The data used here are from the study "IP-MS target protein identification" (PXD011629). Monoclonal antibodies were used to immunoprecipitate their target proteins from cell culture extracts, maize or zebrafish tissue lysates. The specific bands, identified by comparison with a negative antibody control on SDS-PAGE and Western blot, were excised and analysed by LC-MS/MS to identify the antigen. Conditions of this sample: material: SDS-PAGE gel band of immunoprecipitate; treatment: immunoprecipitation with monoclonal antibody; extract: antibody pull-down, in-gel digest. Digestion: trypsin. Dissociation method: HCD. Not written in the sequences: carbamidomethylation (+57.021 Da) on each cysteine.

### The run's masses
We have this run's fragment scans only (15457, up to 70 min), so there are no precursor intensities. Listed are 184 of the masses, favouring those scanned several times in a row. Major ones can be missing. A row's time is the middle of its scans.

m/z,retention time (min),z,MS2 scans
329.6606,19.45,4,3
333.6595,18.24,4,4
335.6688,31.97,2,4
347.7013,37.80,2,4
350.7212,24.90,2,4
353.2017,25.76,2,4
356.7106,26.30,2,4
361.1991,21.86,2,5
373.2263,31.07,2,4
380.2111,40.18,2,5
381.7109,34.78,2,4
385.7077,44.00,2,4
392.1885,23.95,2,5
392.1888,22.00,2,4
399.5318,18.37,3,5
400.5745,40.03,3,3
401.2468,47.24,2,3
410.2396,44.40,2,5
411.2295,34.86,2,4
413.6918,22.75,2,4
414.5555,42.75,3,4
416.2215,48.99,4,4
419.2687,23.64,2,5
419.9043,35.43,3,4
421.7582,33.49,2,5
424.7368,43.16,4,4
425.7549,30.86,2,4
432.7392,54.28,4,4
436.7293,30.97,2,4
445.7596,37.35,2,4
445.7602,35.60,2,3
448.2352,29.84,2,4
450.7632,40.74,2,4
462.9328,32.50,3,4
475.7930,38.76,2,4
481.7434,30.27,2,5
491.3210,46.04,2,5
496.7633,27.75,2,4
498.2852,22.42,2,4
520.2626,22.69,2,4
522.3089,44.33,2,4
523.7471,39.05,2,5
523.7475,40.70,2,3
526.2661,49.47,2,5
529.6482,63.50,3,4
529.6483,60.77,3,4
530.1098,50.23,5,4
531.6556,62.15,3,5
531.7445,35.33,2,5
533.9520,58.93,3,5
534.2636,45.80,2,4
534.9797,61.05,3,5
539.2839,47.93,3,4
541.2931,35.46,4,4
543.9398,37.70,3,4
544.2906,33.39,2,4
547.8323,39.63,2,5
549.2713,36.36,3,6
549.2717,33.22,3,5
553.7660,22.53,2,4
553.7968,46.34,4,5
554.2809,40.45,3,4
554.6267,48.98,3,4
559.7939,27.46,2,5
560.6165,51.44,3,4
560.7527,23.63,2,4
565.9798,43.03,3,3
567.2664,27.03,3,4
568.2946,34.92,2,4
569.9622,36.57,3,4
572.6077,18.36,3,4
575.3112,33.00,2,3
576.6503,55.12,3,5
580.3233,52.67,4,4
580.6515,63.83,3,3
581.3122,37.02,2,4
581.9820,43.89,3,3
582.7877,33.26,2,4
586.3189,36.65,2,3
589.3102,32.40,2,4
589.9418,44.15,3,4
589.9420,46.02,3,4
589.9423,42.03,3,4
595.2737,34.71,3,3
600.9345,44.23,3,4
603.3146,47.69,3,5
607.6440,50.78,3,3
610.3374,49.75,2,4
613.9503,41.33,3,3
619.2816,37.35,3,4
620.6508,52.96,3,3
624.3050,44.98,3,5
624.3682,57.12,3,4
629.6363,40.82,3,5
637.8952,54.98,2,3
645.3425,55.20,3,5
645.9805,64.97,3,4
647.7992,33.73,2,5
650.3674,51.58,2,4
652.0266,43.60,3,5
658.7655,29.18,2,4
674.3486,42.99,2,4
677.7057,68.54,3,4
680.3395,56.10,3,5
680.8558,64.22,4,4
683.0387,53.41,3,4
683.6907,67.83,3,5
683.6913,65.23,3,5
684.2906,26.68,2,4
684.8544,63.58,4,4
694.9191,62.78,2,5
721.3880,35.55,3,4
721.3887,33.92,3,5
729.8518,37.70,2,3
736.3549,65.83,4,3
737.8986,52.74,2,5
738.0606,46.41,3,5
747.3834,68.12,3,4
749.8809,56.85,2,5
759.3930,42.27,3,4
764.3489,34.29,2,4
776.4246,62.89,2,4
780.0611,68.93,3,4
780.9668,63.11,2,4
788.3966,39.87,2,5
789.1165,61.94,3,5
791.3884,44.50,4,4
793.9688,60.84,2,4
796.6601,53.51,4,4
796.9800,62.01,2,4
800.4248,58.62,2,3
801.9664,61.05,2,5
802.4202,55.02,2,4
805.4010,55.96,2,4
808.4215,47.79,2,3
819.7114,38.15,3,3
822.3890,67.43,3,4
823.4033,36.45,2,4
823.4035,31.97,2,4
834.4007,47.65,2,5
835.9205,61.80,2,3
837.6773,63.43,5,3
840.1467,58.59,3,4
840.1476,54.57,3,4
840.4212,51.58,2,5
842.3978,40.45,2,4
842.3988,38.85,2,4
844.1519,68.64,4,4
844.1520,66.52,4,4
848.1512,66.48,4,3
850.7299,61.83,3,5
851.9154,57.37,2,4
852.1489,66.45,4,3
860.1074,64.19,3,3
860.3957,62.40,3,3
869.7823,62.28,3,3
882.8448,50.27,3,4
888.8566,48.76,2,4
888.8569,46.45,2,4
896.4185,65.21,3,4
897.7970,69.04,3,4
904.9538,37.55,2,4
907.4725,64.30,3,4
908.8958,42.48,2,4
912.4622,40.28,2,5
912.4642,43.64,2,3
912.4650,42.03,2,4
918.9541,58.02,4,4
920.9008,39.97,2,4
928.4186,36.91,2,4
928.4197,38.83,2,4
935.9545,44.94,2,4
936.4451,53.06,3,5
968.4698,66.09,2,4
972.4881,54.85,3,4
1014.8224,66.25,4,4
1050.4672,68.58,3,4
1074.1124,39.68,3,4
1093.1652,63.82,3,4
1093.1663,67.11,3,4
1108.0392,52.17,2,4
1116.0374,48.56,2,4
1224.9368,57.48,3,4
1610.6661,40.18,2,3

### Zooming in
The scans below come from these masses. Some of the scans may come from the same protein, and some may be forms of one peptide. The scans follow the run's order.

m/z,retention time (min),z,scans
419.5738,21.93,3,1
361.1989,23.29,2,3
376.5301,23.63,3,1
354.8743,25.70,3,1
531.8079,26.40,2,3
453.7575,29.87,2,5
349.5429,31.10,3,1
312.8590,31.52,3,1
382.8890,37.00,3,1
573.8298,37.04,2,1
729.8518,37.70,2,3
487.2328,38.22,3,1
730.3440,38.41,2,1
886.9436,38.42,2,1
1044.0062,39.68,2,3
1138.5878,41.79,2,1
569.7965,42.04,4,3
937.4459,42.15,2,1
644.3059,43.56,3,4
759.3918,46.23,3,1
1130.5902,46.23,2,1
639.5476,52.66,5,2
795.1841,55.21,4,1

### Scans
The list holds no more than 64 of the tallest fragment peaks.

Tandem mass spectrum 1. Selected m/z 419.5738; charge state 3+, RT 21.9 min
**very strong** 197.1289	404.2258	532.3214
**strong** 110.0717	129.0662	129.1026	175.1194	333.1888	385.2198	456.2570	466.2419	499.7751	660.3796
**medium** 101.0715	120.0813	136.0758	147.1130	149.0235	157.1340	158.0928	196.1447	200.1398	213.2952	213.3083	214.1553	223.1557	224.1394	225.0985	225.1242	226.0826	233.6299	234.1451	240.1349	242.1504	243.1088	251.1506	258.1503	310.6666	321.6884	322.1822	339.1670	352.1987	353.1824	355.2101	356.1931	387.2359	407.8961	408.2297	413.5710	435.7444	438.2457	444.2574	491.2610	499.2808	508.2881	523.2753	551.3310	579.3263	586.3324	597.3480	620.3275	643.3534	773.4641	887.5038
Fragment annotation:
- a1, 101.0715
- int(AG), 129.0662
- y1-NH3, 158.0928
- y1, 175.1194
- int(KA), 200.1398
- a2, 214.1553
- b2-H2O, 224.1394
- b2-NH3, 225.1242
- b2, 242.1504
- int(QN), 243.1088
- y5-NH3++, 258.1503
- y6-H2O++, 321.6884
- y6-NH3++, 322.1822
- y3, 333.1888
- b3-H2O, 352.1987
- b3-NH3, 353.1824
- int(IQN), 356.1931
- int(QKAG), 385.2198
- y7++, 387.2359
- y4, 404.2258
- precursor-H2O+++, 413.5710
- y8-NH3++, 435.7444
- y8++, 444.2574
- b4-H2O, 466.2419
- y9-H2O++, 499.2808
- y9-NH3++, 499.7751
- y9++, 508.2881
- y5, 532.3214
- b5-H2O, 579.3263
- y6-NH3, 643.3534
- y6, 660.3796
- y7, 773.4641
- y8, 887.5038
Rank 1: QIQNLQKAGTR
Confidence: 99%
Source protein: cAMP-dependent protein kinase type I-alpha regulatory subunit (PRKAR1A, P10644, Homo sapiens)

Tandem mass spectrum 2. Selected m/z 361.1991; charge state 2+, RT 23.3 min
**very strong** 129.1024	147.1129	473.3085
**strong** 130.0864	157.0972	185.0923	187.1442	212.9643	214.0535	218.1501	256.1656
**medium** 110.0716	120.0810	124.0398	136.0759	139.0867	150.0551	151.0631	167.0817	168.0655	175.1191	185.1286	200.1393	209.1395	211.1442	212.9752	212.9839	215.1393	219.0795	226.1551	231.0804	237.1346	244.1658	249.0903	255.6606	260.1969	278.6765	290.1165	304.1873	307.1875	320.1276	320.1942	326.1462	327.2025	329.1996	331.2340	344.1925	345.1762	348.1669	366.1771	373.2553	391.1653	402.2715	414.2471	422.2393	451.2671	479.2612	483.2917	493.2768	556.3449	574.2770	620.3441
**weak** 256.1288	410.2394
Fragment annotation:
- y1-H2O, 129.1024
- y1-NH3, 130.0864
- y1, 147.1129
- b2-CH4SO, 185.0923
- y2-H2O, 200.1393
- y2, 218.1501
- b2-H2O, 231.0804
- b2, 249.0903
- b3-CH4SO, 256.1288
- int(AAL), 256.1656
- int(M[+15.9949]AA), 290.1165
- b3, 320.1276
- int(AALA), 327.2025
- precursor-CH4SO++, 329.1996
- y3, 331.2340
- b4, 391.1653
- y4, 402.2715
- y5, 473.3085
- y6-CH4SO, 556.3449
- y6, 620.3441
Rank 1: TM[+15.9949]AALAK
Confidence: 99%
Source protein: cAMP-dependent protein kinase type I-alpha regulatory subunit (PRKAR1A, P10644, Homo sapiens) (or a close relative)

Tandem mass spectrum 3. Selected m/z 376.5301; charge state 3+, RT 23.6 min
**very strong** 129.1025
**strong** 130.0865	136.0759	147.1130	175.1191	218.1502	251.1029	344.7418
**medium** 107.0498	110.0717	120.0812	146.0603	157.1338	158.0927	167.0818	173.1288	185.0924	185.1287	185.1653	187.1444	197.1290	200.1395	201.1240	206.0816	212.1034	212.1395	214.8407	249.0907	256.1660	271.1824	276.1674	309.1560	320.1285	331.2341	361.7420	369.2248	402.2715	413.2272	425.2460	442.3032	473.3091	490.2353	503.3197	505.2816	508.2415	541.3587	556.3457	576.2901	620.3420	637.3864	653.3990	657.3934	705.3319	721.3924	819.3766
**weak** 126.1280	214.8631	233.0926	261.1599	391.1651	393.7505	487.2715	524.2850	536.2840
Relative to scan 2, this peptide measures about 406.18 Da heavier. The peaks in common include scan 2's y1, y2, y3, y4, y5 and y6.
Fragment annotation:
- y1-H2O, 129.1025
- y1-NH3, 130.0865
- immonium Y, 136.0759
- y1, 147.1130
- y2-H2O, 200.1395
- y2-NH3, 201.1240
- y2, 218.1502
- a2, 251.1029
- int(AAL), 256.1660
- int(TM[+15.9949]A), 320.1285
- y3, 331.2341
- int(TM[+15.9949]AA), 391.1651
- y4, 402.2715
- y8++, 425.2460
- y5, 473.3091
- b4-H2O, 490.2353
- b4, 508.2415
- y6-CH4SO, 556.3457
- y6, 620.3420
- y7-CH4SO, 657.3934
- y7, 721.3924
Rank 1: DYKTM[+15.9949]AALAK
Confidence: 99%
Source protein: cAMP-dependent protein kinase type I-alpha regulatory subunit (PRKAR1A, P10644, Homo sapiens) (or a close relative)

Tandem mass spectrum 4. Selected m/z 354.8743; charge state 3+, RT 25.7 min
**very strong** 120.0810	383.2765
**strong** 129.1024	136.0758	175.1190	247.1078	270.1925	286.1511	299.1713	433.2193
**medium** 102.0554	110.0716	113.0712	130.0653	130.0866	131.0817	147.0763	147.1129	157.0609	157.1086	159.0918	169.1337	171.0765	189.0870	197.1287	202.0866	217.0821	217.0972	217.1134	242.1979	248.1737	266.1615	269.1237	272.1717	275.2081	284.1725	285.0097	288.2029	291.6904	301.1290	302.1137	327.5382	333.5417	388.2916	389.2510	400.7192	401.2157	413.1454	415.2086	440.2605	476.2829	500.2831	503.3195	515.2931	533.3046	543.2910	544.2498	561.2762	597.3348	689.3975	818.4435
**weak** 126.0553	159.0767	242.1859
Fragment annotation:
- y1-H2O, 157.1086
- y1, 175.1190
- a2, 242.1979
- b2, 270.1925
- y2, 288.2029
- precursor-CH4SO+++, 333.5417
- b3, 383.2765
- y3, 389.2510
- y4, 476.2829
- y5-H2O, 515.2931
- y5, 533.3046
Rank 1: RILM[+15.9949]GSTLR
Confidence: 99%
Source protein: cAMP-dependent protein kinase type I-alpha regulatory subunit (PRKAR1A, P10644, Homo sapiens) (or a close relative)
Further peaks fit a co-eluting peptide: ASSEWDIKK, 3+, precursor 355.19. Ions: y1 147.1129, b2 159.0767, y2 275.2081, y3 388.2916, y4 503.3195, y5 689.3975, y6 818.4435

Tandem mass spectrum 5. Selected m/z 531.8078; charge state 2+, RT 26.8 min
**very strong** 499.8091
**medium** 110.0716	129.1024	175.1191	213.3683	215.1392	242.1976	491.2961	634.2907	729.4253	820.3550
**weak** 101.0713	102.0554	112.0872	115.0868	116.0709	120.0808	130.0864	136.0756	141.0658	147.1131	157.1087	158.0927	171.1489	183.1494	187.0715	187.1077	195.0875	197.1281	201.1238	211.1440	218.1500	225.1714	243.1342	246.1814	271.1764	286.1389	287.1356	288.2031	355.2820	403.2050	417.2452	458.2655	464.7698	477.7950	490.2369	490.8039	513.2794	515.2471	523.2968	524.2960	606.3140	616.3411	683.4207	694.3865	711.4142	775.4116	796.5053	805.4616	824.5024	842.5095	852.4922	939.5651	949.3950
Fragment annotation:
- immonium R-NH3, 112.0872
- y1-H2O, 157.1087
- y1-NH3, 158.0927
- y1, 175.1191
- a2, 242.1976
- y2-NH3, 271.1764
- y2, 288.2031
- a3, 355.2820
- y4-H2O, 458.2655
- precursor-CH4SO++, 499.8091
- b4-NH3, 513.2794
- precursor-NH3++, 523.2968
- y6-CH4SO, 616.3411
- b7-CH4SO, 711.4142
- y7-CH4SO, 729.4253
- b7, 775.4116
- b8-CH4SO, 824.5024
- y8-CH4SO, 842.5095
Rank 1: RILM[+15.9949]GSTLR
Confidence: 90%
Source protein: cAMP-dependent protein kinase type I-alpha regulatory subunit (PRKAR1A, P10644, Homo sapiens) (or a close relative)

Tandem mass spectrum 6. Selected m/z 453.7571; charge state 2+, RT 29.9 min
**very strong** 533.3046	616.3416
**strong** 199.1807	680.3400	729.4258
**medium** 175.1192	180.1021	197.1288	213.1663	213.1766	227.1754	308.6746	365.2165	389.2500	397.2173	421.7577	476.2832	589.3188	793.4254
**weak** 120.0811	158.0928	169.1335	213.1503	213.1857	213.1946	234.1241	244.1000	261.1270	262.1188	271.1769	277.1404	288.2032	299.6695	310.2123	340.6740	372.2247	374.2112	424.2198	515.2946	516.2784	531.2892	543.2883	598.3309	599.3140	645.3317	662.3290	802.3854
Against scan 4, this peptide measures about 156.10 Da lighter. Shared peaks include scan 4's y1, y2, y3, y4 and y5. Moved by the same mass: that scan's b3 to 227.1754 (b2 here).
Fragment annotation:
- y1-NH3, 158.0928
- y1, 175.1192
- a2, 199.1807
- b2, 227.1754
- int(LM[+15.9949]), 261.1270
- y2-NH3, 271.1769
- y2, 288.2032
- y6-CH4SO++, 308.6746
- b3-CH4SO, 310.2123
- y6++, 340.6740
- y7-CH4SO++, 365.2165
- y3-NH3, 372.2247
- b3, 374.2112
- y3, 389.2500
- y7++, 397.2173
- precursor-CH4SO++, 421.7577
- y4, 476.2832
- y5-H2O, 515.2946
- y5-NH3, 516.2784
- y5, 533.3046
- y6-CH4SO, 616.3416
- y6-H2O, 662.3290
- y6, 680.3400
- y7-CH4SO, 729.4258
- y7, 793.4254
Rank 1: ILM[+15.9949]GSTLR
Confidence: 99%
Source protein: cAMP-dependent protein kinase type I-alpha regulatory subunit (PRKAR1A, P10644, Homo sapiens) (or a close relative)

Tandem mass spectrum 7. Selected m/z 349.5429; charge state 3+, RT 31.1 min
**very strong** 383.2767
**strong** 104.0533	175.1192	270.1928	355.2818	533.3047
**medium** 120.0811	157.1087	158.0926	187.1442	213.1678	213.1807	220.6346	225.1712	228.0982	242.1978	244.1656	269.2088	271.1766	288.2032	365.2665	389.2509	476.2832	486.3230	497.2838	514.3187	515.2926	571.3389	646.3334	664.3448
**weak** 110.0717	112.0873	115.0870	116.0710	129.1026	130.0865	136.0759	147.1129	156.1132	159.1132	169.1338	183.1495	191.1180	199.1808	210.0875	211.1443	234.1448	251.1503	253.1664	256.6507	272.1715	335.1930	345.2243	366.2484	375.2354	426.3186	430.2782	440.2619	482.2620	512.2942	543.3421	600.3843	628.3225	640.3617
Compared with scan 4, this peptide measures about 15.99 Da lighter. Shared peaks include scan 4's b2, b3, y1, y2, y3, y4 and y5.
Fragment annotation:
- immonium M, 104.0533
- immonium R-NH3, 112.0873
- y1-H2O, 157.1087
- y1-NH3, 158.0926
- y1, 175.1192
- a2, 242.1978
- b2-NH3, 253.1664
- b2, 270.1928
- y2-NH3, 271.1766
- y2, 288.2032
- a3, 355.2818
- b3-H2O, 365.2665
- b3-NH3, 366.2484
- b3, 383.2767
- y3, 389.2509
- y4, 476.2832
- a4, 486.3230
- b4, 514.3187
- y5-H2O, 515.2926
- y5, 533.3047
- a5, 543.3421
- b5, 571.3389
- b6-H2O, 640.3617
- y6-H2O, 646.3334
- y6, 664.3448
Rank 1: RILMGSTLR
Confidence: 99%
Source protein: cAMP-dependent protein kinase type I-alpha regulatory subunit (PRKAR1A, P10644, Homo sapiens) (or a close relative)

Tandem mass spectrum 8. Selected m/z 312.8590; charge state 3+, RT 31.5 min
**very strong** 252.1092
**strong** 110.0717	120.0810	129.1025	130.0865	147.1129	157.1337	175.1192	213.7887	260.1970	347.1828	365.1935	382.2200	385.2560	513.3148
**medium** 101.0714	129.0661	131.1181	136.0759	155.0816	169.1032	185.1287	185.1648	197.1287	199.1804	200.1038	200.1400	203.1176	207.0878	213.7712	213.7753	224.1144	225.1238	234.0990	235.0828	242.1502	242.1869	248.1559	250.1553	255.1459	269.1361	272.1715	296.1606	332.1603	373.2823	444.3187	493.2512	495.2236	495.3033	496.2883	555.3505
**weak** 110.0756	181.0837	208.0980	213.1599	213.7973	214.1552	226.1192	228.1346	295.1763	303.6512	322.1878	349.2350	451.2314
Fragment annotation:
- immonium Q, 101.0714
- immonium H, 110.0717
- y1-H2O, 129.1025
- y1-NH3, 130.0865
- y1, 147.1129
- int(AL-CO), 157.1337
- int(AL), 185.1287
- int(QA), 200.1038
- int(NI-CO), 200.1400
- int(IQ-CO), 214.1552
- a2, 224.1144
- int(NI), 228.1346
- b2-H2O, 234.0990
- b2-NH3, 235.0828
- int(IQ), 242.1502
- y2-H2O, 242.1869
- b2, 252.1092
- y2, 260.1970
- b3-H2O, 347.1828
- b3, 365.1935
- y3, 373.2823
- y4, 444.3187
- b4, 493.2512
- y5-NH3, 555.3505
Rank 1: HNIQALLK
Confidence: 99%
Source protein: cAMP-dependent protein kinase type I-alpha regulatory subunit (PRKAR1A, P10644, Homo sapiens)

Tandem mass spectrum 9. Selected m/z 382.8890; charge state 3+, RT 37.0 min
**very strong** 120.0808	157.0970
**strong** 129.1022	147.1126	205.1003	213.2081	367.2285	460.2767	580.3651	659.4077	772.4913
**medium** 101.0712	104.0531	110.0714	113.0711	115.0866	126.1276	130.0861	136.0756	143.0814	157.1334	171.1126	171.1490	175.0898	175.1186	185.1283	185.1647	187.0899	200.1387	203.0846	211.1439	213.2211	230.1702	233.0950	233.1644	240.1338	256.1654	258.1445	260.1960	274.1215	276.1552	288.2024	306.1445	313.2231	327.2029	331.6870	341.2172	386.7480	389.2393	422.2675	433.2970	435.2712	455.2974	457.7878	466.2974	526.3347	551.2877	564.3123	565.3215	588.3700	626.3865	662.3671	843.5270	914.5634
Fragment annotation:
- immonium M, 104.0531
- y1-H2O, 129.1022
- y1-NH3, 130.0861
- y1, 147.1126
- a2, 205.1003
- b2, 233.0950
- int(AAL), 256.1654
- y2-H2O, 258.1445
- int(MAA), 274.1215
- y2, 276.1552
- int(LAK), 313.2231
- int(AALA), 327.2029
- y7++, 386.7480
- y3, 389.2393
- y8++, 422.2675
- y9++, 457.7878
- y4, 460.2767
- y5, 588.3700
- y6, 659.4077
- y7, 772.4913
- y8, 843.5270
- y9, 914.5634
Rank 1: TMAALAKAIEK
Confidence: 99%
Source protein: cAMP-dependent protein kinase type I-alpha regulatory subunit (PRKAR1A, P10644, Homo sapiens) (or a close relative)

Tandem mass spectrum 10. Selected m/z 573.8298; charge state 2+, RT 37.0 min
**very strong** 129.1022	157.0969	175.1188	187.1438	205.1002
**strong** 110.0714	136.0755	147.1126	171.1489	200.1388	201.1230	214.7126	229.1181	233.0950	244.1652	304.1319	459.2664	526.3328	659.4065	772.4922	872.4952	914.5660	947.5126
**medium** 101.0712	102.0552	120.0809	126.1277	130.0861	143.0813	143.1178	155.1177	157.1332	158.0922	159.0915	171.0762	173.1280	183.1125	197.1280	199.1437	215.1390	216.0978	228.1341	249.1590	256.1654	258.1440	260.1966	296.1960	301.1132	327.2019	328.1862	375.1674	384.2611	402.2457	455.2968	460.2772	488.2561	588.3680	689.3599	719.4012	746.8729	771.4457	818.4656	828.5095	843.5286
Same neutral mass as scan 9, at another charge and at about the same time. Shared peaks include that scan's b2, y1, y4, y5, y6, y7, y8 and y9.
Fragment annotation:
- immonium E, 102.0552
- y1-H2O, 129.1022
- y1-NH3, 130.0861
- y1, 147.1126
- a2, 205.1002
- b2, 233.0950
- int(AAL), 256.1654
- y2-H2O, 258.1440
- b3, 304.1319
- int(AALA), 327.2019
- b4, 375.1674
- int(ALAK), 384.2611
- y4, 460.2772
- b5, 488.2561
- y5, 588.3680
- y6, 659.4065
- y7, 772.4922
- y8, 843.5286
- y9, 914.5660
Rank 1: TMAALAKAIEK
Confidence: 99%
Source protein: cAMP-dependent protein kinase type I-alpha regulatory subunit (PRKAR1A, P10644, Homo sapiens) (or a close relative)

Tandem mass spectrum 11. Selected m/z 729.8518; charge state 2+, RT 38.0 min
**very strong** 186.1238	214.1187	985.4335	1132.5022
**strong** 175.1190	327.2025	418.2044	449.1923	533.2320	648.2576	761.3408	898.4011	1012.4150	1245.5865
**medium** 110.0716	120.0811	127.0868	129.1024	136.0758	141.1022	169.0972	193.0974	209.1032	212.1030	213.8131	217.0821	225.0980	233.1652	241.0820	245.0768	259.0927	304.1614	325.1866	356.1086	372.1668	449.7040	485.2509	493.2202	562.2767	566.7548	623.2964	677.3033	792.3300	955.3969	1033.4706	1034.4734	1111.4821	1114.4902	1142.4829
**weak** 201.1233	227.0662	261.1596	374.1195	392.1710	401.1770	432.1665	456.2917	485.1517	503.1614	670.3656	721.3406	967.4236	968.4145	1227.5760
Fragment annotation:
- immonium H, 110.0716
- immonium F, 120.0811
- y1, 175.1190
- a2, 186.1238
- b2, 214.1187
- int(SH), 225.0980
- int(LF-CO), 233.1652
- int(LF), 261.1596
- y2, 304.1614
- b3, 327.2025
- y6-H2O++, 372.1668
- y3-NH3, 401.1770
- y3, 418.2044
- y7++, 449.7040
- int(LFSH), 485.2509
- y8++, 493.2202
- y4, 533.2320
- y9++, 566.7548
- y10++, 623.2964
- y5, 648.2576
- precursor-NH3++, 721.3406
- y6, 761.3408
- y7, 898.4011
- y8-H2O, 967.4236
- y8-NH3, 968.4145
- y8, 985.4335
- y9-H2O, 1114.4902
- y9, 1132.5022
- y10-H2O, 1227.5760
- y10, 1245.5865
Rank 1: NVLFSHLDDNER
Confidence: 99%
Source protein: cAMP-dependent protein kinase type I-alpha regulatory subunit (PRKAR1A, P10644, Homo sapiens)

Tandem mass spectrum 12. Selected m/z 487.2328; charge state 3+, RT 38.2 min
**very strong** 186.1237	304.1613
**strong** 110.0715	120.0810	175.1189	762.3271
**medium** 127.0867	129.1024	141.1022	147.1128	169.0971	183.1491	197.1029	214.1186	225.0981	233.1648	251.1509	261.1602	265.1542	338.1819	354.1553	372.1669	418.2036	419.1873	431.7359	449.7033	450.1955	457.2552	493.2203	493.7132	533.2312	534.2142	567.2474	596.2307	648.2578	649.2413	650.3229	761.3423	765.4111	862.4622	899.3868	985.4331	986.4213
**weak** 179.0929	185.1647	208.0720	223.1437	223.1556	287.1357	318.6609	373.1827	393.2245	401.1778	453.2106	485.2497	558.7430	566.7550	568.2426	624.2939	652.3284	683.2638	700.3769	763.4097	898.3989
Relative to scan 11, the neutral mass is about 0.99 Da heavier. Shared peaks include that scan's b2, y1 and y2. Shifted by that mass: that scan's y3 to 419.1873, y4 to 534.2142, y5 to 649.2413, y6 to 762.3271, y7 to 899.3868.
Fragment annotation:
- immonium H, 110.0715
- immonium F, 120.0810
- y1, 175.1189
- a2, 186.1237
- int(SH-CO), 197.1029
- b2, 214.1186
- int(HL-CO), 223.1556
- int(SH), 225.0981
- int(LF-CO), 233.1648
- int(HL), 251.1509
- int(LF), 261.1602
- y2-NH3, 287.1357
- y2, 304.1613
- int(SHL), 338.1819
- int(FSH-H2O), 354.1553
- int(FSH), 372.1669
- y3-H2O, 401.1778
- y3, 419.1873
- y7++, 450.1955
- int(SHLD), 453.2106
- int(LFSH), 485.2497
- y8++, 493.7132
- y4, 534.2142
- y9++, 567.2474
- y5, 649.2413
- y6, 762.3271
- y7, 899.3868
- y8, 986.4213
Rank 1: NVLFSHLDDN[+0.9840]ER
Confidence: 98%
Source protein: cAMP-dependent protein kinase type I-alpha regulatory subunit (PRKAR1A, P10644, Homo sapiens)

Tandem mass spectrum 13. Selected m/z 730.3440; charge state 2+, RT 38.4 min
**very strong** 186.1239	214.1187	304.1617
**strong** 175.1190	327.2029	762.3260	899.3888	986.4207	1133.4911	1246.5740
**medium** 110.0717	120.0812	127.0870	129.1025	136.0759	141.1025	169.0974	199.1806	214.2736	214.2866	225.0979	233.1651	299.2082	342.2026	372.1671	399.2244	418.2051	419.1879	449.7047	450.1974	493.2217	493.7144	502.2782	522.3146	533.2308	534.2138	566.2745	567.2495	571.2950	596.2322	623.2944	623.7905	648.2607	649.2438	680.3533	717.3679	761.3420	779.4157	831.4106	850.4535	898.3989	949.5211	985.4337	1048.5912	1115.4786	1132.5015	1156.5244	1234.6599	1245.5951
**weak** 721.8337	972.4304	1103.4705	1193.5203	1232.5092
The same neutral mass as scan 12, in a different charge state and at about the same time. Recurring here: scan 12's y4, y5, y6, y7, y7++, y8, y8++ and y9++.
Fragment annotation:
- immonium H, 110.0717
- immonium F, 120.0812
- y1, 175.1190
- a2, 186.1239
- b2, 214.1187
- int(SH), 225.0979
- a3, 299.2082
- y2, 304.1617
- b3, 327.2029
- int(FSH), 372.1671
- y3, 419.1879
- y7++, 450.1974
- y8++, 493.7144
- y4, 534.2138
- y9++, 567.2495
- y10++, 623.7905
- y5, 649.2438
- b6-H2O, 680.3533
- precursor-NH3++, 721.8337
- y6, 762.3260
- y7, 899.3888
- y8, 986.4207
- y9-H2O, 1115.4786
- y9, 1133.4911
- b10, 1156.5244
- y10, 1246.5740
Rank 1: NVLFSHLDDN[+0.9840]ER
Confidence: 99%
Source protein: cAMP-dependent protein kinase type I-alpha regulatory subunit (PRKAR1A, P10644, Homo sapiens)

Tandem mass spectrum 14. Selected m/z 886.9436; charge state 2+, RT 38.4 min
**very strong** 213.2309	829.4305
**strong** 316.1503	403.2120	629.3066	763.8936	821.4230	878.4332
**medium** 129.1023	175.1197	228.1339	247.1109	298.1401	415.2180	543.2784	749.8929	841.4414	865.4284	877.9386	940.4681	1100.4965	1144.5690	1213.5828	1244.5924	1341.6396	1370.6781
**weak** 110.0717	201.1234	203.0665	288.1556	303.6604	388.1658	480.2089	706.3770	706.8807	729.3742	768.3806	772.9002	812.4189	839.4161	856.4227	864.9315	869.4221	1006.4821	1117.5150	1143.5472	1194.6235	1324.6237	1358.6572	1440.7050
Fragment annotation:
- int(SI), 201.1234
- b2, 203.0665
- int(VQ), 228.1339
- y2, 247.1109
- a3, 288.1556
- b3-H2O, 298.1401
- b3, 316.1503
- y3, 403.2120
- b4, 415.2180
- b5, 543.2784
- y5, 629.3066
- y12++, 729.3742
- b13++, 763.8936
- y6-NH3, 768.3806
- b14++, 812.4189
- y14++, 829.4305
- y7-NH3, 839.4161
- precursor-H2O++, 877.9386
- precursor-NH3++, 878.4332
- y8-NH3, 940.4681
- y9-NH3, 1100.4965
- y9, 1117.5150
- b10, 1144.5690
- y10-NH3, 1213.5828
- y11-NH3, 1341.6396
- y11, 1358.6572
- b12, 1370.6781
- y12-NH3, 1440.7050
Rank 1: DSIVQLCTARPERPM
Confidence: 99%
Source protein: cAMP-dependent protein kinase type I-alpha regulatory subunit (PRKAR1A, P10644, Homo sapiens)

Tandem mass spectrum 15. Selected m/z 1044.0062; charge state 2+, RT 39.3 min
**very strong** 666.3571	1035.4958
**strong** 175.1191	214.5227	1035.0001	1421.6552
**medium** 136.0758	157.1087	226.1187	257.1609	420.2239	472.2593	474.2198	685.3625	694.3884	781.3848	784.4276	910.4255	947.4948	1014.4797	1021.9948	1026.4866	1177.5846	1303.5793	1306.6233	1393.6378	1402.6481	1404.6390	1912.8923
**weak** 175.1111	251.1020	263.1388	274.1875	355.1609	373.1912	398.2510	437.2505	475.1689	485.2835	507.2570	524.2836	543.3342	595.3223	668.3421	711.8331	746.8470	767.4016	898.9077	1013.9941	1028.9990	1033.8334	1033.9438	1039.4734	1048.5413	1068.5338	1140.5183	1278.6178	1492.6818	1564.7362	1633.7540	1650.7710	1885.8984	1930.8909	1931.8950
Fragment annotation:
- immonium Y, 136.0758
- y1-H2O, 157.1087
- y1, 175.1191
- int(SY), 251.1020
- y2-NH3, 257.1609
- int(VY), 263.1388
- y2, 274.1875
- b4, 398.2510
- y3-NH3, 420.2239
- y3, 437.2505
- int(TEED), 475.1689
- b5, 485.2835
- y4-NH3, 507.2570
- y4, 524.2836
- y5, 595.3223
- y6, 666.3571
- b7-NH3, 668.3421
- b7, 685.3625
- b14++, 746.8470
- b8-NH3, 767.4016
- y7, 781.3848
- b8, 784.4276
- b17-NH3++, 898.9077
- y8, 910.4255
- b9, 947.4948
- precursor-H2O++, 1035.0001
- precursor-NH3++, 1035.4958
- y9, 1039.4734
- b10, 1048.5413
- y10, 1140.5183
- b11, 1177.5846
- y11, 1303.5793
- b12, 1306.6233
- y12, 1402.6481
- b13-NH3, 1404.6390
- b13, 1421.6552
- b14, 1492.6818
- b16, 1650.7710
- b18, 1912.8923
- y18, 1930.8909
- y18 iso1, 1931.8950
Rank 1: RGAISAEVYTEEDAASYVR
Confidence: 99%
Source protein: cAMP-dependent protein kinase type I-alpha regulatory subunit (PRKAR1A, P10644, Homo sapiens)

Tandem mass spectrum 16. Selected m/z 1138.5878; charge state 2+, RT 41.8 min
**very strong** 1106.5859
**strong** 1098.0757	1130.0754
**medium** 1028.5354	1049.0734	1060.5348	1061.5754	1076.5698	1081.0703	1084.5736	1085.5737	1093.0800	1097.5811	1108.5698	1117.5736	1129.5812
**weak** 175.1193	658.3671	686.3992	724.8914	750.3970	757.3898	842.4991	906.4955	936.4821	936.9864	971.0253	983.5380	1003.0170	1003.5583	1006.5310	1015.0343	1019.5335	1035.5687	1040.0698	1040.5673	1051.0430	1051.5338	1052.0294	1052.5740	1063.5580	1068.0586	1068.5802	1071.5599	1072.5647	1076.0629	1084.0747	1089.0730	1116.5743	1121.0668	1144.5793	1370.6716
Against scan 14, the neutral mass is about 503.29 Da heavier. Recurring here: scan 14's b10 and b12. Shifted by that mass, divided by the ion's charge: scan 14's y2 to 750.3970 (y6 here), y3 to 906.4955 (y7 here), y14++ to 1081.0703 (y18++ here).
Fragment annotation:
- y1, 175.1193
- y6-CH4SO, 686.3992
- y6, 750.3970
- y7-CH4SO, 842.4991
- y7, 906.4955
- y18-CH4SO++, 1049.0734
- b18++, 1051.5338
- b18++ iso1, 1052.0294
- y18-NH3++, 1072.5647
- y18++, 1081.0703
- precursor-CH4SO++, 1106.5859
- precursor-H2O++, 1129.5812
- precursor-NH3++, 1130.0754
- b10, 1144.5793
- b12, 1370.6716
Rank 1: DSIVQLCTARPERPM[+15.9949]AFLR
Confidence: 90%
Source protein: cAMP-dependent protein kinase type I-alpha regulatory subunit (PRKAR1A, P10644, Homo sapiens)

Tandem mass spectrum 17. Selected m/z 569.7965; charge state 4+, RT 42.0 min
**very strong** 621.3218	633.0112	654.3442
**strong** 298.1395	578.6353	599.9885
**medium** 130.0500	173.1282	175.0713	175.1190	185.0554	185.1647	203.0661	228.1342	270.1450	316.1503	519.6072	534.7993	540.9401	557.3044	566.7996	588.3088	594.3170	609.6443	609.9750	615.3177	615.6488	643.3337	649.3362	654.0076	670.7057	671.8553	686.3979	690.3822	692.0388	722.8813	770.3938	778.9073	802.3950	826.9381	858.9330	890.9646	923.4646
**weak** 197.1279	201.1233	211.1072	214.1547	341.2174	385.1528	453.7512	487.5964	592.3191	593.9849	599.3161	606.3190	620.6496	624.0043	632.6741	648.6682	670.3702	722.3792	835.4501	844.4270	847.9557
Fragment annotation:
- int(SI-CO), 173.1282
- a2, 175.0713
- y1, 175.1190
- b2-H2O, 185.0554
- int(SI), 201.1233
- b2, 203.0661
- int(VQ), 228.1342
- b3-H2O, 298.1395
- b3, 316.1503
- int(IVQ), 341.2174
- y7++, 453.7512
- y12+++, 487.5964
- y9-CH4SO++, 534.7993
- y13+++, 540.9401
- y9++, 566.7996
- y14+++, 578.6353
- b11++, 621.3218
- y16+++, 654.3442
- y11-NH3++, 671.8553
- y6-CH4SO, 686.3979
- y17+++, 692.0388
- y12-NH3++, 722.3792
- y12-NH3++ iso1, 722.8813
- y13-NH3++, 802.3950
- y14-NH3++, 858.9330
Rank 1: DSIVQLCTARPERPM[+15.9949]AFLR
Confidence: 99%
Source protein: cAMP-dependent protein kinase type I-alpha regulatory subunit (PRKAR1A, P10644, Homo sapiens)

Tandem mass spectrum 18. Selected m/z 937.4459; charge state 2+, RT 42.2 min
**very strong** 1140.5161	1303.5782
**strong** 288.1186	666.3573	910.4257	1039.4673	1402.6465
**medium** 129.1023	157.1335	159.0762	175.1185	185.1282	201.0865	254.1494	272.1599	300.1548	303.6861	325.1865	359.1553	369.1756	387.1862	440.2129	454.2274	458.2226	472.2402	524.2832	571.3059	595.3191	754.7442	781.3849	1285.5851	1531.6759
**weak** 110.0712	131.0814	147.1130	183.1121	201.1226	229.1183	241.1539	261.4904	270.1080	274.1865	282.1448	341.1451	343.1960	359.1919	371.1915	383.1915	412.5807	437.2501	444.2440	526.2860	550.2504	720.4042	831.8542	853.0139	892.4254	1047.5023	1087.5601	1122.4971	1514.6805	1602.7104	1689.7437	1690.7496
Relative to scan 15, this peptide measures about 213.12 Da lighter. Shared peaks include that scan's y5, y6, y7, y8, y9, y10, y11 and y12. Moved by the same mass: scan 15's b4 to 185.1282 (b2 here), b5 to 272.1599 (b3 here), b7 to 472.2402 (b5 here), b8 to 571.3059 (b6 here).
Fragment annotation:
- int(SA-CO), 131.0814
- a2, 157.1335
- int(SA), 159.0762
- y1, 175.1185
- int(IS-H2O), 183.1121
- b2, 185.1282
- int(AE), 201.0865
- int(IS), 201.1226
- int(EV), 229.1183
- b3-H2O, 254.1494
- int(SAE-H2O), 270.1080
- b3, 272.1599
- y2, 274.1865
- int(AEV-H2O), 282.1448
- int(SAE), 288.1186
- int(AEV), 300.1548
- b4-H2O, 325.1865
- b4, 343.1960
- int(SAEV), 387.1862
- y3, 437.2501
- a5, 444.2440
- b5-H2O, 454.2274
- b5, 472.2402
- y4, 524.2832
- b6, 571.3059
- y5, 595.3191
- y6, 666.3573
- y7, 781.3849
- y8, 910.4257
- y9, 1039.4673
- y10-H2O, 1122.4971
- y10, 1140.5161
- y11, 1303.5782
- y12, 1402.6465
- y13, 1531.6759
- y15, 1689.7437
- y15 iso1, 1690.7496
Rank 1: AISAEVYTEEDAASYVR
Confidence: 99%
Source protein: cAMP-dependent protein kinase type I-alpha regulatory subunit (PRKAR1A, P10644, Homo sapiens)

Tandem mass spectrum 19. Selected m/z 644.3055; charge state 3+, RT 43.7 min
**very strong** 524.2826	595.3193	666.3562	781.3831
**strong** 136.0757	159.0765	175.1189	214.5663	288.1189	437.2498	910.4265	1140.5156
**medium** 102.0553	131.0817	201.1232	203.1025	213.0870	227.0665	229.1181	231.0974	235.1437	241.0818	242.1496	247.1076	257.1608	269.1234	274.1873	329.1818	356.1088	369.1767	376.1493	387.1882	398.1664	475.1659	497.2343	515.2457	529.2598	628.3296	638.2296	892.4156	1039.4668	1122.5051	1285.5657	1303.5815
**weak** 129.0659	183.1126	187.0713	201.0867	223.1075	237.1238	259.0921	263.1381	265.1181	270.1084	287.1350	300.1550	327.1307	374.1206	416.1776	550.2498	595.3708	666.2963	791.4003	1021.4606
Against scan 18, this peptide measures about 57.02 Da heavier. The peaks in common include that scan's y4, y5, y6, y7, y8, y9, y10 and y11. Shifted by that mass: scan 18's b2 to 242.1496 (b3 here), b3 to 329.1818 (b4 here), b5 to 529.2598 (b6 here), b6 to 628.3296 (b7 here).
Fragment annotation:
- immonium E, 102.0553
- b2, 129.0659
- int(SA-CO), 131.0817
- immonium Y, 136.0757
- int(SA), 159.0765
- y1, 175.1189
- int(IS-H2O), 183.1126
- int(DA), 187.0713
- int(AE), 201.0867
- int(IS), 201.1232
- int(TE-CO), 203.1025
- int(TE-H2O), 213.0870
- int(EV), 229.1181
- int(TE), 231.0974
- int(VY-CO), 235.1437
- int(YT-CO), 237.1238
- int(EE-H2O), 241.0818
- b3, 242.1496
- int(YT-H2O), 247.1076
- y2-NH3, 257.1608
- int(EE), 259.0921
- int(VY), 263.1381
- int(YT), 265.1181
- int(SAE-H2O), 270.1084
- y2, 274.1873
- int(SAE), 288.1189
- int(AEV), 300.1550
- b4, 329.1818
- int(EED-H2O), 356.1088
- int(EED), 374.1206
- int(SAEV), 387.1882
- y3, 437.2498
- int(TEED), 475.1659
- y4, 524.2826
- b6, 529.2598
- y5, 595.3193
- b7, 628.3296
- y6, 666.3562
- y7, 781.3831
- b8, 791.4003
- y8-H2O, 892.4156
- y8, 910.4265
- y9-H2O, 1021.4606
- y9, 1039.4668
- y10-H2O, 1122.5051
- y10, 1140.5156
- y11-H2O, 1285.5657
- y11, 1303.5815
Rank 1: GAISAEVYTEEDAASYVR
Confidence: 99%
Source protein: cAMP-dependent protein kinase type I-alpha regulatory subunit (PRKAR1A, P10644, Homo sapiens)

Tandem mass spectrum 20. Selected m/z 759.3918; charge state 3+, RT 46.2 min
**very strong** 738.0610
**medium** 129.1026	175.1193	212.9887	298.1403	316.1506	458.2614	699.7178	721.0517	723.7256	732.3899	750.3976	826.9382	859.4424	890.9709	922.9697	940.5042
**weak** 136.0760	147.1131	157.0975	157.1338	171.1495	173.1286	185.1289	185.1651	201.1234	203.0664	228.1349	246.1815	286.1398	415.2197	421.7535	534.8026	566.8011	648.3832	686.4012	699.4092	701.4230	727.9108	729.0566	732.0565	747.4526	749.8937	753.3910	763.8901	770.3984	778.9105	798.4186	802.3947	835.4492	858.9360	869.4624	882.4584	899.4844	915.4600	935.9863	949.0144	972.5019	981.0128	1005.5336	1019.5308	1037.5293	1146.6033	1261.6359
The same neutral mass as scan 17, at another charge, but 4 min later. Recurring here: scan 17's b2, b3, y1 and y9++.
Fragment annotation:
- y1, 175.1193
- b2, 203.0664
- b3-H2O, 298.1403
- b3, 316.1506
- b4, 415.2197
- y9-CH4SO++, 534.8026
- y9++, 566.8011
- y6-CH4SO, 686.4012
- y18+++, 721.0517
- precursor-CH4SO+++, 738.0610
- y6, 750.3976
- precursor-H2O+++, 753.3910
- b13++, 763.8901
- y13-NH3++, 802.3947
- y14-NH3++, 858.9360
- y14-NH3++ iso1, 859.4424
- y15-NH3++, 922.9697
- y16-CH4SO++, 949.0144
- y16-NH3++, 972.5019
- y16++, 981.0128
Rank 1: DSIVQLCTARPERPM[+15.9949]AFLR
Confidence: 90%
Source protein: cAMP-dependent protein kinase type I-alpha regulatory subunit (PRKAR1A, P10644, Homo sapiens)

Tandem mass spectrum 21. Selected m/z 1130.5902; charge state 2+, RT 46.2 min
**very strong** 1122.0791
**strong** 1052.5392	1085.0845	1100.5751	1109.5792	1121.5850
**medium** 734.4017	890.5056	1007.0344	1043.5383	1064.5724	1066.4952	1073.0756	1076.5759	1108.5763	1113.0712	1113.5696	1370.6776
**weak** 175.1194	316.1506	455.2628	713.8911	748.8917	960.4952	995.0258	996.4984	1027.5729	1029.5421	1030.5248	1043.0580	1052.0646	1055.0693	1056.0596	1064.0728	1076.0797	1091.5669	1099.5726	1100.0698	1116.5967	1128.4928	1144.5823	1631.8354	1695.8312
Against scan 20, this peptide measures about 15.99 Da lighter. The peaks in common include that scan's b3 and y1. Moved by the same mass: scan 20's y6 to 734.4017.
Fragment annotation:
- y1, 175.1194
- b3, 316.1506
- y12-H2O++, 713.8911
- y6, 734.4017
- y7, 890.5056
- b18++, 1043.5383
- y18-H2O++, 1064.0728
- y18-NH3++, 1064.5724
- y18++, 1073.0756
- y9-NH3, 1099.5726
- y9, 1116.5967
- precursor-H2O++, 1121.5850
- precursor-NH3++, 1122.0791
- b10, 1144.5823
- b12, 1370.6776
Rank 1: DSIVQLCTARPERPMAFLR
Confidence: 90%
Source protein: cAMP-dependent protein kinase type I-alpha regulatory subunit (PRKAR1A, P10644, Homo sapiens)

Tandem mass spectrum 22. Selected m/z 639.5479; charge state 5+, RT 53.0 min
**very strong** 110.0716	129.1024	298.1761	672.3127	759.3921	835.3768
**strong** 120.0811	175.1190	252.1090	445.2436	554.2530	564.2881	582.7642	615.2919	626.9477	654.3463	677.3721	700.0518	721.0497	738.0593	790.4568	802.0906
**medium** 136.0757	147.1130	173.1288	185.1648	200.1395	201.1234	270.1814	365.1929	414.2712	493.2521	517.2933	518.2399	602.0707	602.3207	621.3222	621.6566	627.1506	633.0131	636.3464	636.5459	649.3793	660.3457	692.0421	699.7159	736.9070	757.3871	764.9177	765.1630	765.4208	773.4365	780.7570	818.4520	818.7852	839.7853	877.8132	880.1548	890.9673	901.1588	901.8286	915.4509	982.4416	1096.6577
Relative to scan 17, this peptide measures about 917.55 Da heavier. Recurring here: scan 17's y1, y16+++ and y17+++.
Fragment annotation:
- immonium H, 110.0716
- immonium F, 120.0811
- int(SI-CO), 173.1288
- y1, 175.1190
- int(SI), 201.1234
- b2, 252.1090
- b3, 365.1929
- y7-NH3++, 445.2436
- b4, 493.2521
- b9++, 517.2933
- b5, 564.2881
- y15+++, 621.3222
- y15+++ iso1, 621.6566
- a6, 649.3793
- y16+++, 654.3463
- b6-NH3, 660.3457
- b6, 677.3721
- y17+++, 692.0421
- y18+++, 721.0497
- y19+++, 759.3921
- b7-NH3, 773.4365
- b7, 790.4568
- y20+++, 802.0906
- y21+++, 839.7853
- y23+++, 901.1588
Rank 1: HNIQALLKDSIVQLCTARPERPM[+15.9949]AFLR
Confidence: 90%
Source protein: cAMP-dependent protein kinase type I-alpha regulatory subunit (PRKAR1A, P10644, Homo sapiens)

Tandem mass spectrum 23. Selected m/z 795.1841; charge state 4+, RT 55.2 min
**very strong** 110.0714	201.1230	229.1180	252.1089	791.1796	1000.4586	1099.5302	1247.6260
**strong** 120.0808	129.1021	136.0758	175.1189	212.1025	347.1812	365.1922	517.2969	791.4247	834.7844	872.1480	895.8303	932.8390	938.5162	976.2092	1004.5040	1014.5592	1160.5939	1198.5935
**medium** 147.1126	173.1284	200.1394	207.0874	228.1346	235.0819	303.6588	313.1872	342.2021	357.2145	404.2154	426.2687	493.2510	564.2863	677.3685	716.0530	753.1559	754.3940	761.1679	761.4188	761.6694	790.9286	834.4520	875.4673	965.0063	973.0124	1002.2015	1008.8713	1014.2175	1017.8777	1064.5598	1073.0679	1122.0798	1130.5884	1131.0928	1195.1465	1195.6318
Relative to scan 22, the neutral mass is about 16.00 Da lighter. Recurring here: that scan's b2, b3, b4, b5, b6, b9++ and y1. Shifted by that mass, divided by the ion's charge: that scan's y21+++ to 834.4520, y23+++ to 895.8303.
Fragment annotation:
- immonium H, 110.0714
- immonium F, 120.0808
- y1, 175.1189
- b2-NH3, 235.0819
- b2, 252.1089
- int(IQA), 313.1872
- b3-H2O, 347.1812
- int(LKD), 357.2145
- b3, 365.1922
- int(IQAL), 426.2687
- b4, 493.2510
- b9++, 517.2969
- b5, 564.2863
- b6, 677.3685
- precursor-NH3++++, 790.9286
- precursor-NH3++++ iso1, 791.1796
- precursor-NH3++++ iso2, 791.4247
- y21+++, 834.4520
- y21+++ iso1, 834.7844
- y22+++, 872.1480
- y23+++, 895.8303
- y24+++, 938.5162
- y16++, 973.0124
- y25+++, 976.2092
- y26+++, 1014.2175
- y26+++ iso1, 1014.5592
- y18-NH3++, 1064.5598
- y18++, 1073.0679
- y19-NH3++, 1122.0798
- y19++, 1130.5884
- y19++ iso1, 1131.0928
Rank 1: HNIQALLKDSIVQLCTARPERPMAFLR
Confidence: 90%
Source protein: cAMP-dependent protein kinase type I-alpha regulatory subunit (PRKAR1A, P10644, Homo sapiens)

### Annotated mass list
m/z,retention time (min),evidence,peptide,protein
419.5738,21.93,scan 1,QIQNLQKAGTR,PRKAR1A
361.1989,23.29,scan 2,TM[+15.9949]AALAK,PRKAR1A (or a close relative)
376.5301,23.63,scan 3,DYKTM[+15.9949]AALAK,PRKAR1A (or a close relative)
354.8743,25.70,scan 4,RILM[+15.9949]GSTLR,PRKAR1A (or a close relative)
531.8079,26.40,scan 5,RILM[+15.9949]GSTLR,PRKAR1A (or a close relative)
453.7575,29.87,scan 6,ILM[+15.9949]GSTLR,PRKAR1A (or a close relative)
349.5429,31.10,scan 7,RILMGSTLR,PRKAR1A (or a close relative)
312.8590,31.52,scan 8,HNIQALLK,PRKAR1A
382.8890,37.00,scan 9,TMAALAKAIEK,PRKAR1A (or a close relative)
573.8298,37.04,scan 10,TMAALAKAIEK,PRKAR1A (or a close relative)
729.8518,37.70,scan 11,NVLFSHLDDNER,PRKAR1A
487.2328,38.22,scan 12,NVLFSHLDDN[+0.9840]ER,PRKAR1A
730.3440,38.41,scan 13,NVLFSHLDDN[+0.9840]ER,PRKAR1A
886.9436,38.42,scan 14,DSIVQLCTARPERPM,PRKAR1A
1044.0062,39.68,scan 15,RGAISAEVYTEEDAASYVR,PRKAR1A
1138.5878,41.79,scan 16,DSIVQLCTARPERPM[+15.9949]AFLR,PRKAR1A
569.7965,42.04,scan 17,DSIVQLCTARPERPM[+15.9949]AFLR,PRKAR1A
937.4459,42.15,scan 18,AISAEVYTEEDAASYVR,PRKAR1A
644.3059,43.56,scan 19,GAISAEVYTEEDAASYVR,PRKAR1A
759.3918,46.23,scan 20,DSIVQLCTARPERPM[+15.9949]AFLR,PRKAR1A
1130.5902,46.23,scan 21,DSIVQLCTARPERPMAFLR,PRKAR1A
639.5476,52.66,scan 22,HNIQALLKDSIVQLCTARPERPM[+15.9949]AFLR,PRKAR1A
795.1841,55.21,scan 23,HNIQALLKDSIVQLCTARPERPMAFLR,PRKAR1A

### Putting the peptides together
- Scans 1, 2, 3, 4, 5, 6, 7, 8, 9, 10, 11, 12, 13, 14, 15, 16, 17, 18, 19, 20, 21, 22 and 23: 14 peptides of cAMP-dependent protein kinase type I-alpha regulatory subunit (PRKAR1A, P10644, Homo sapiens). These scans cover residues 25-51, 64-74, 97-115, 121-146 and 233-241 of its 381 residues. 5 of the peptides could also come from a close relative.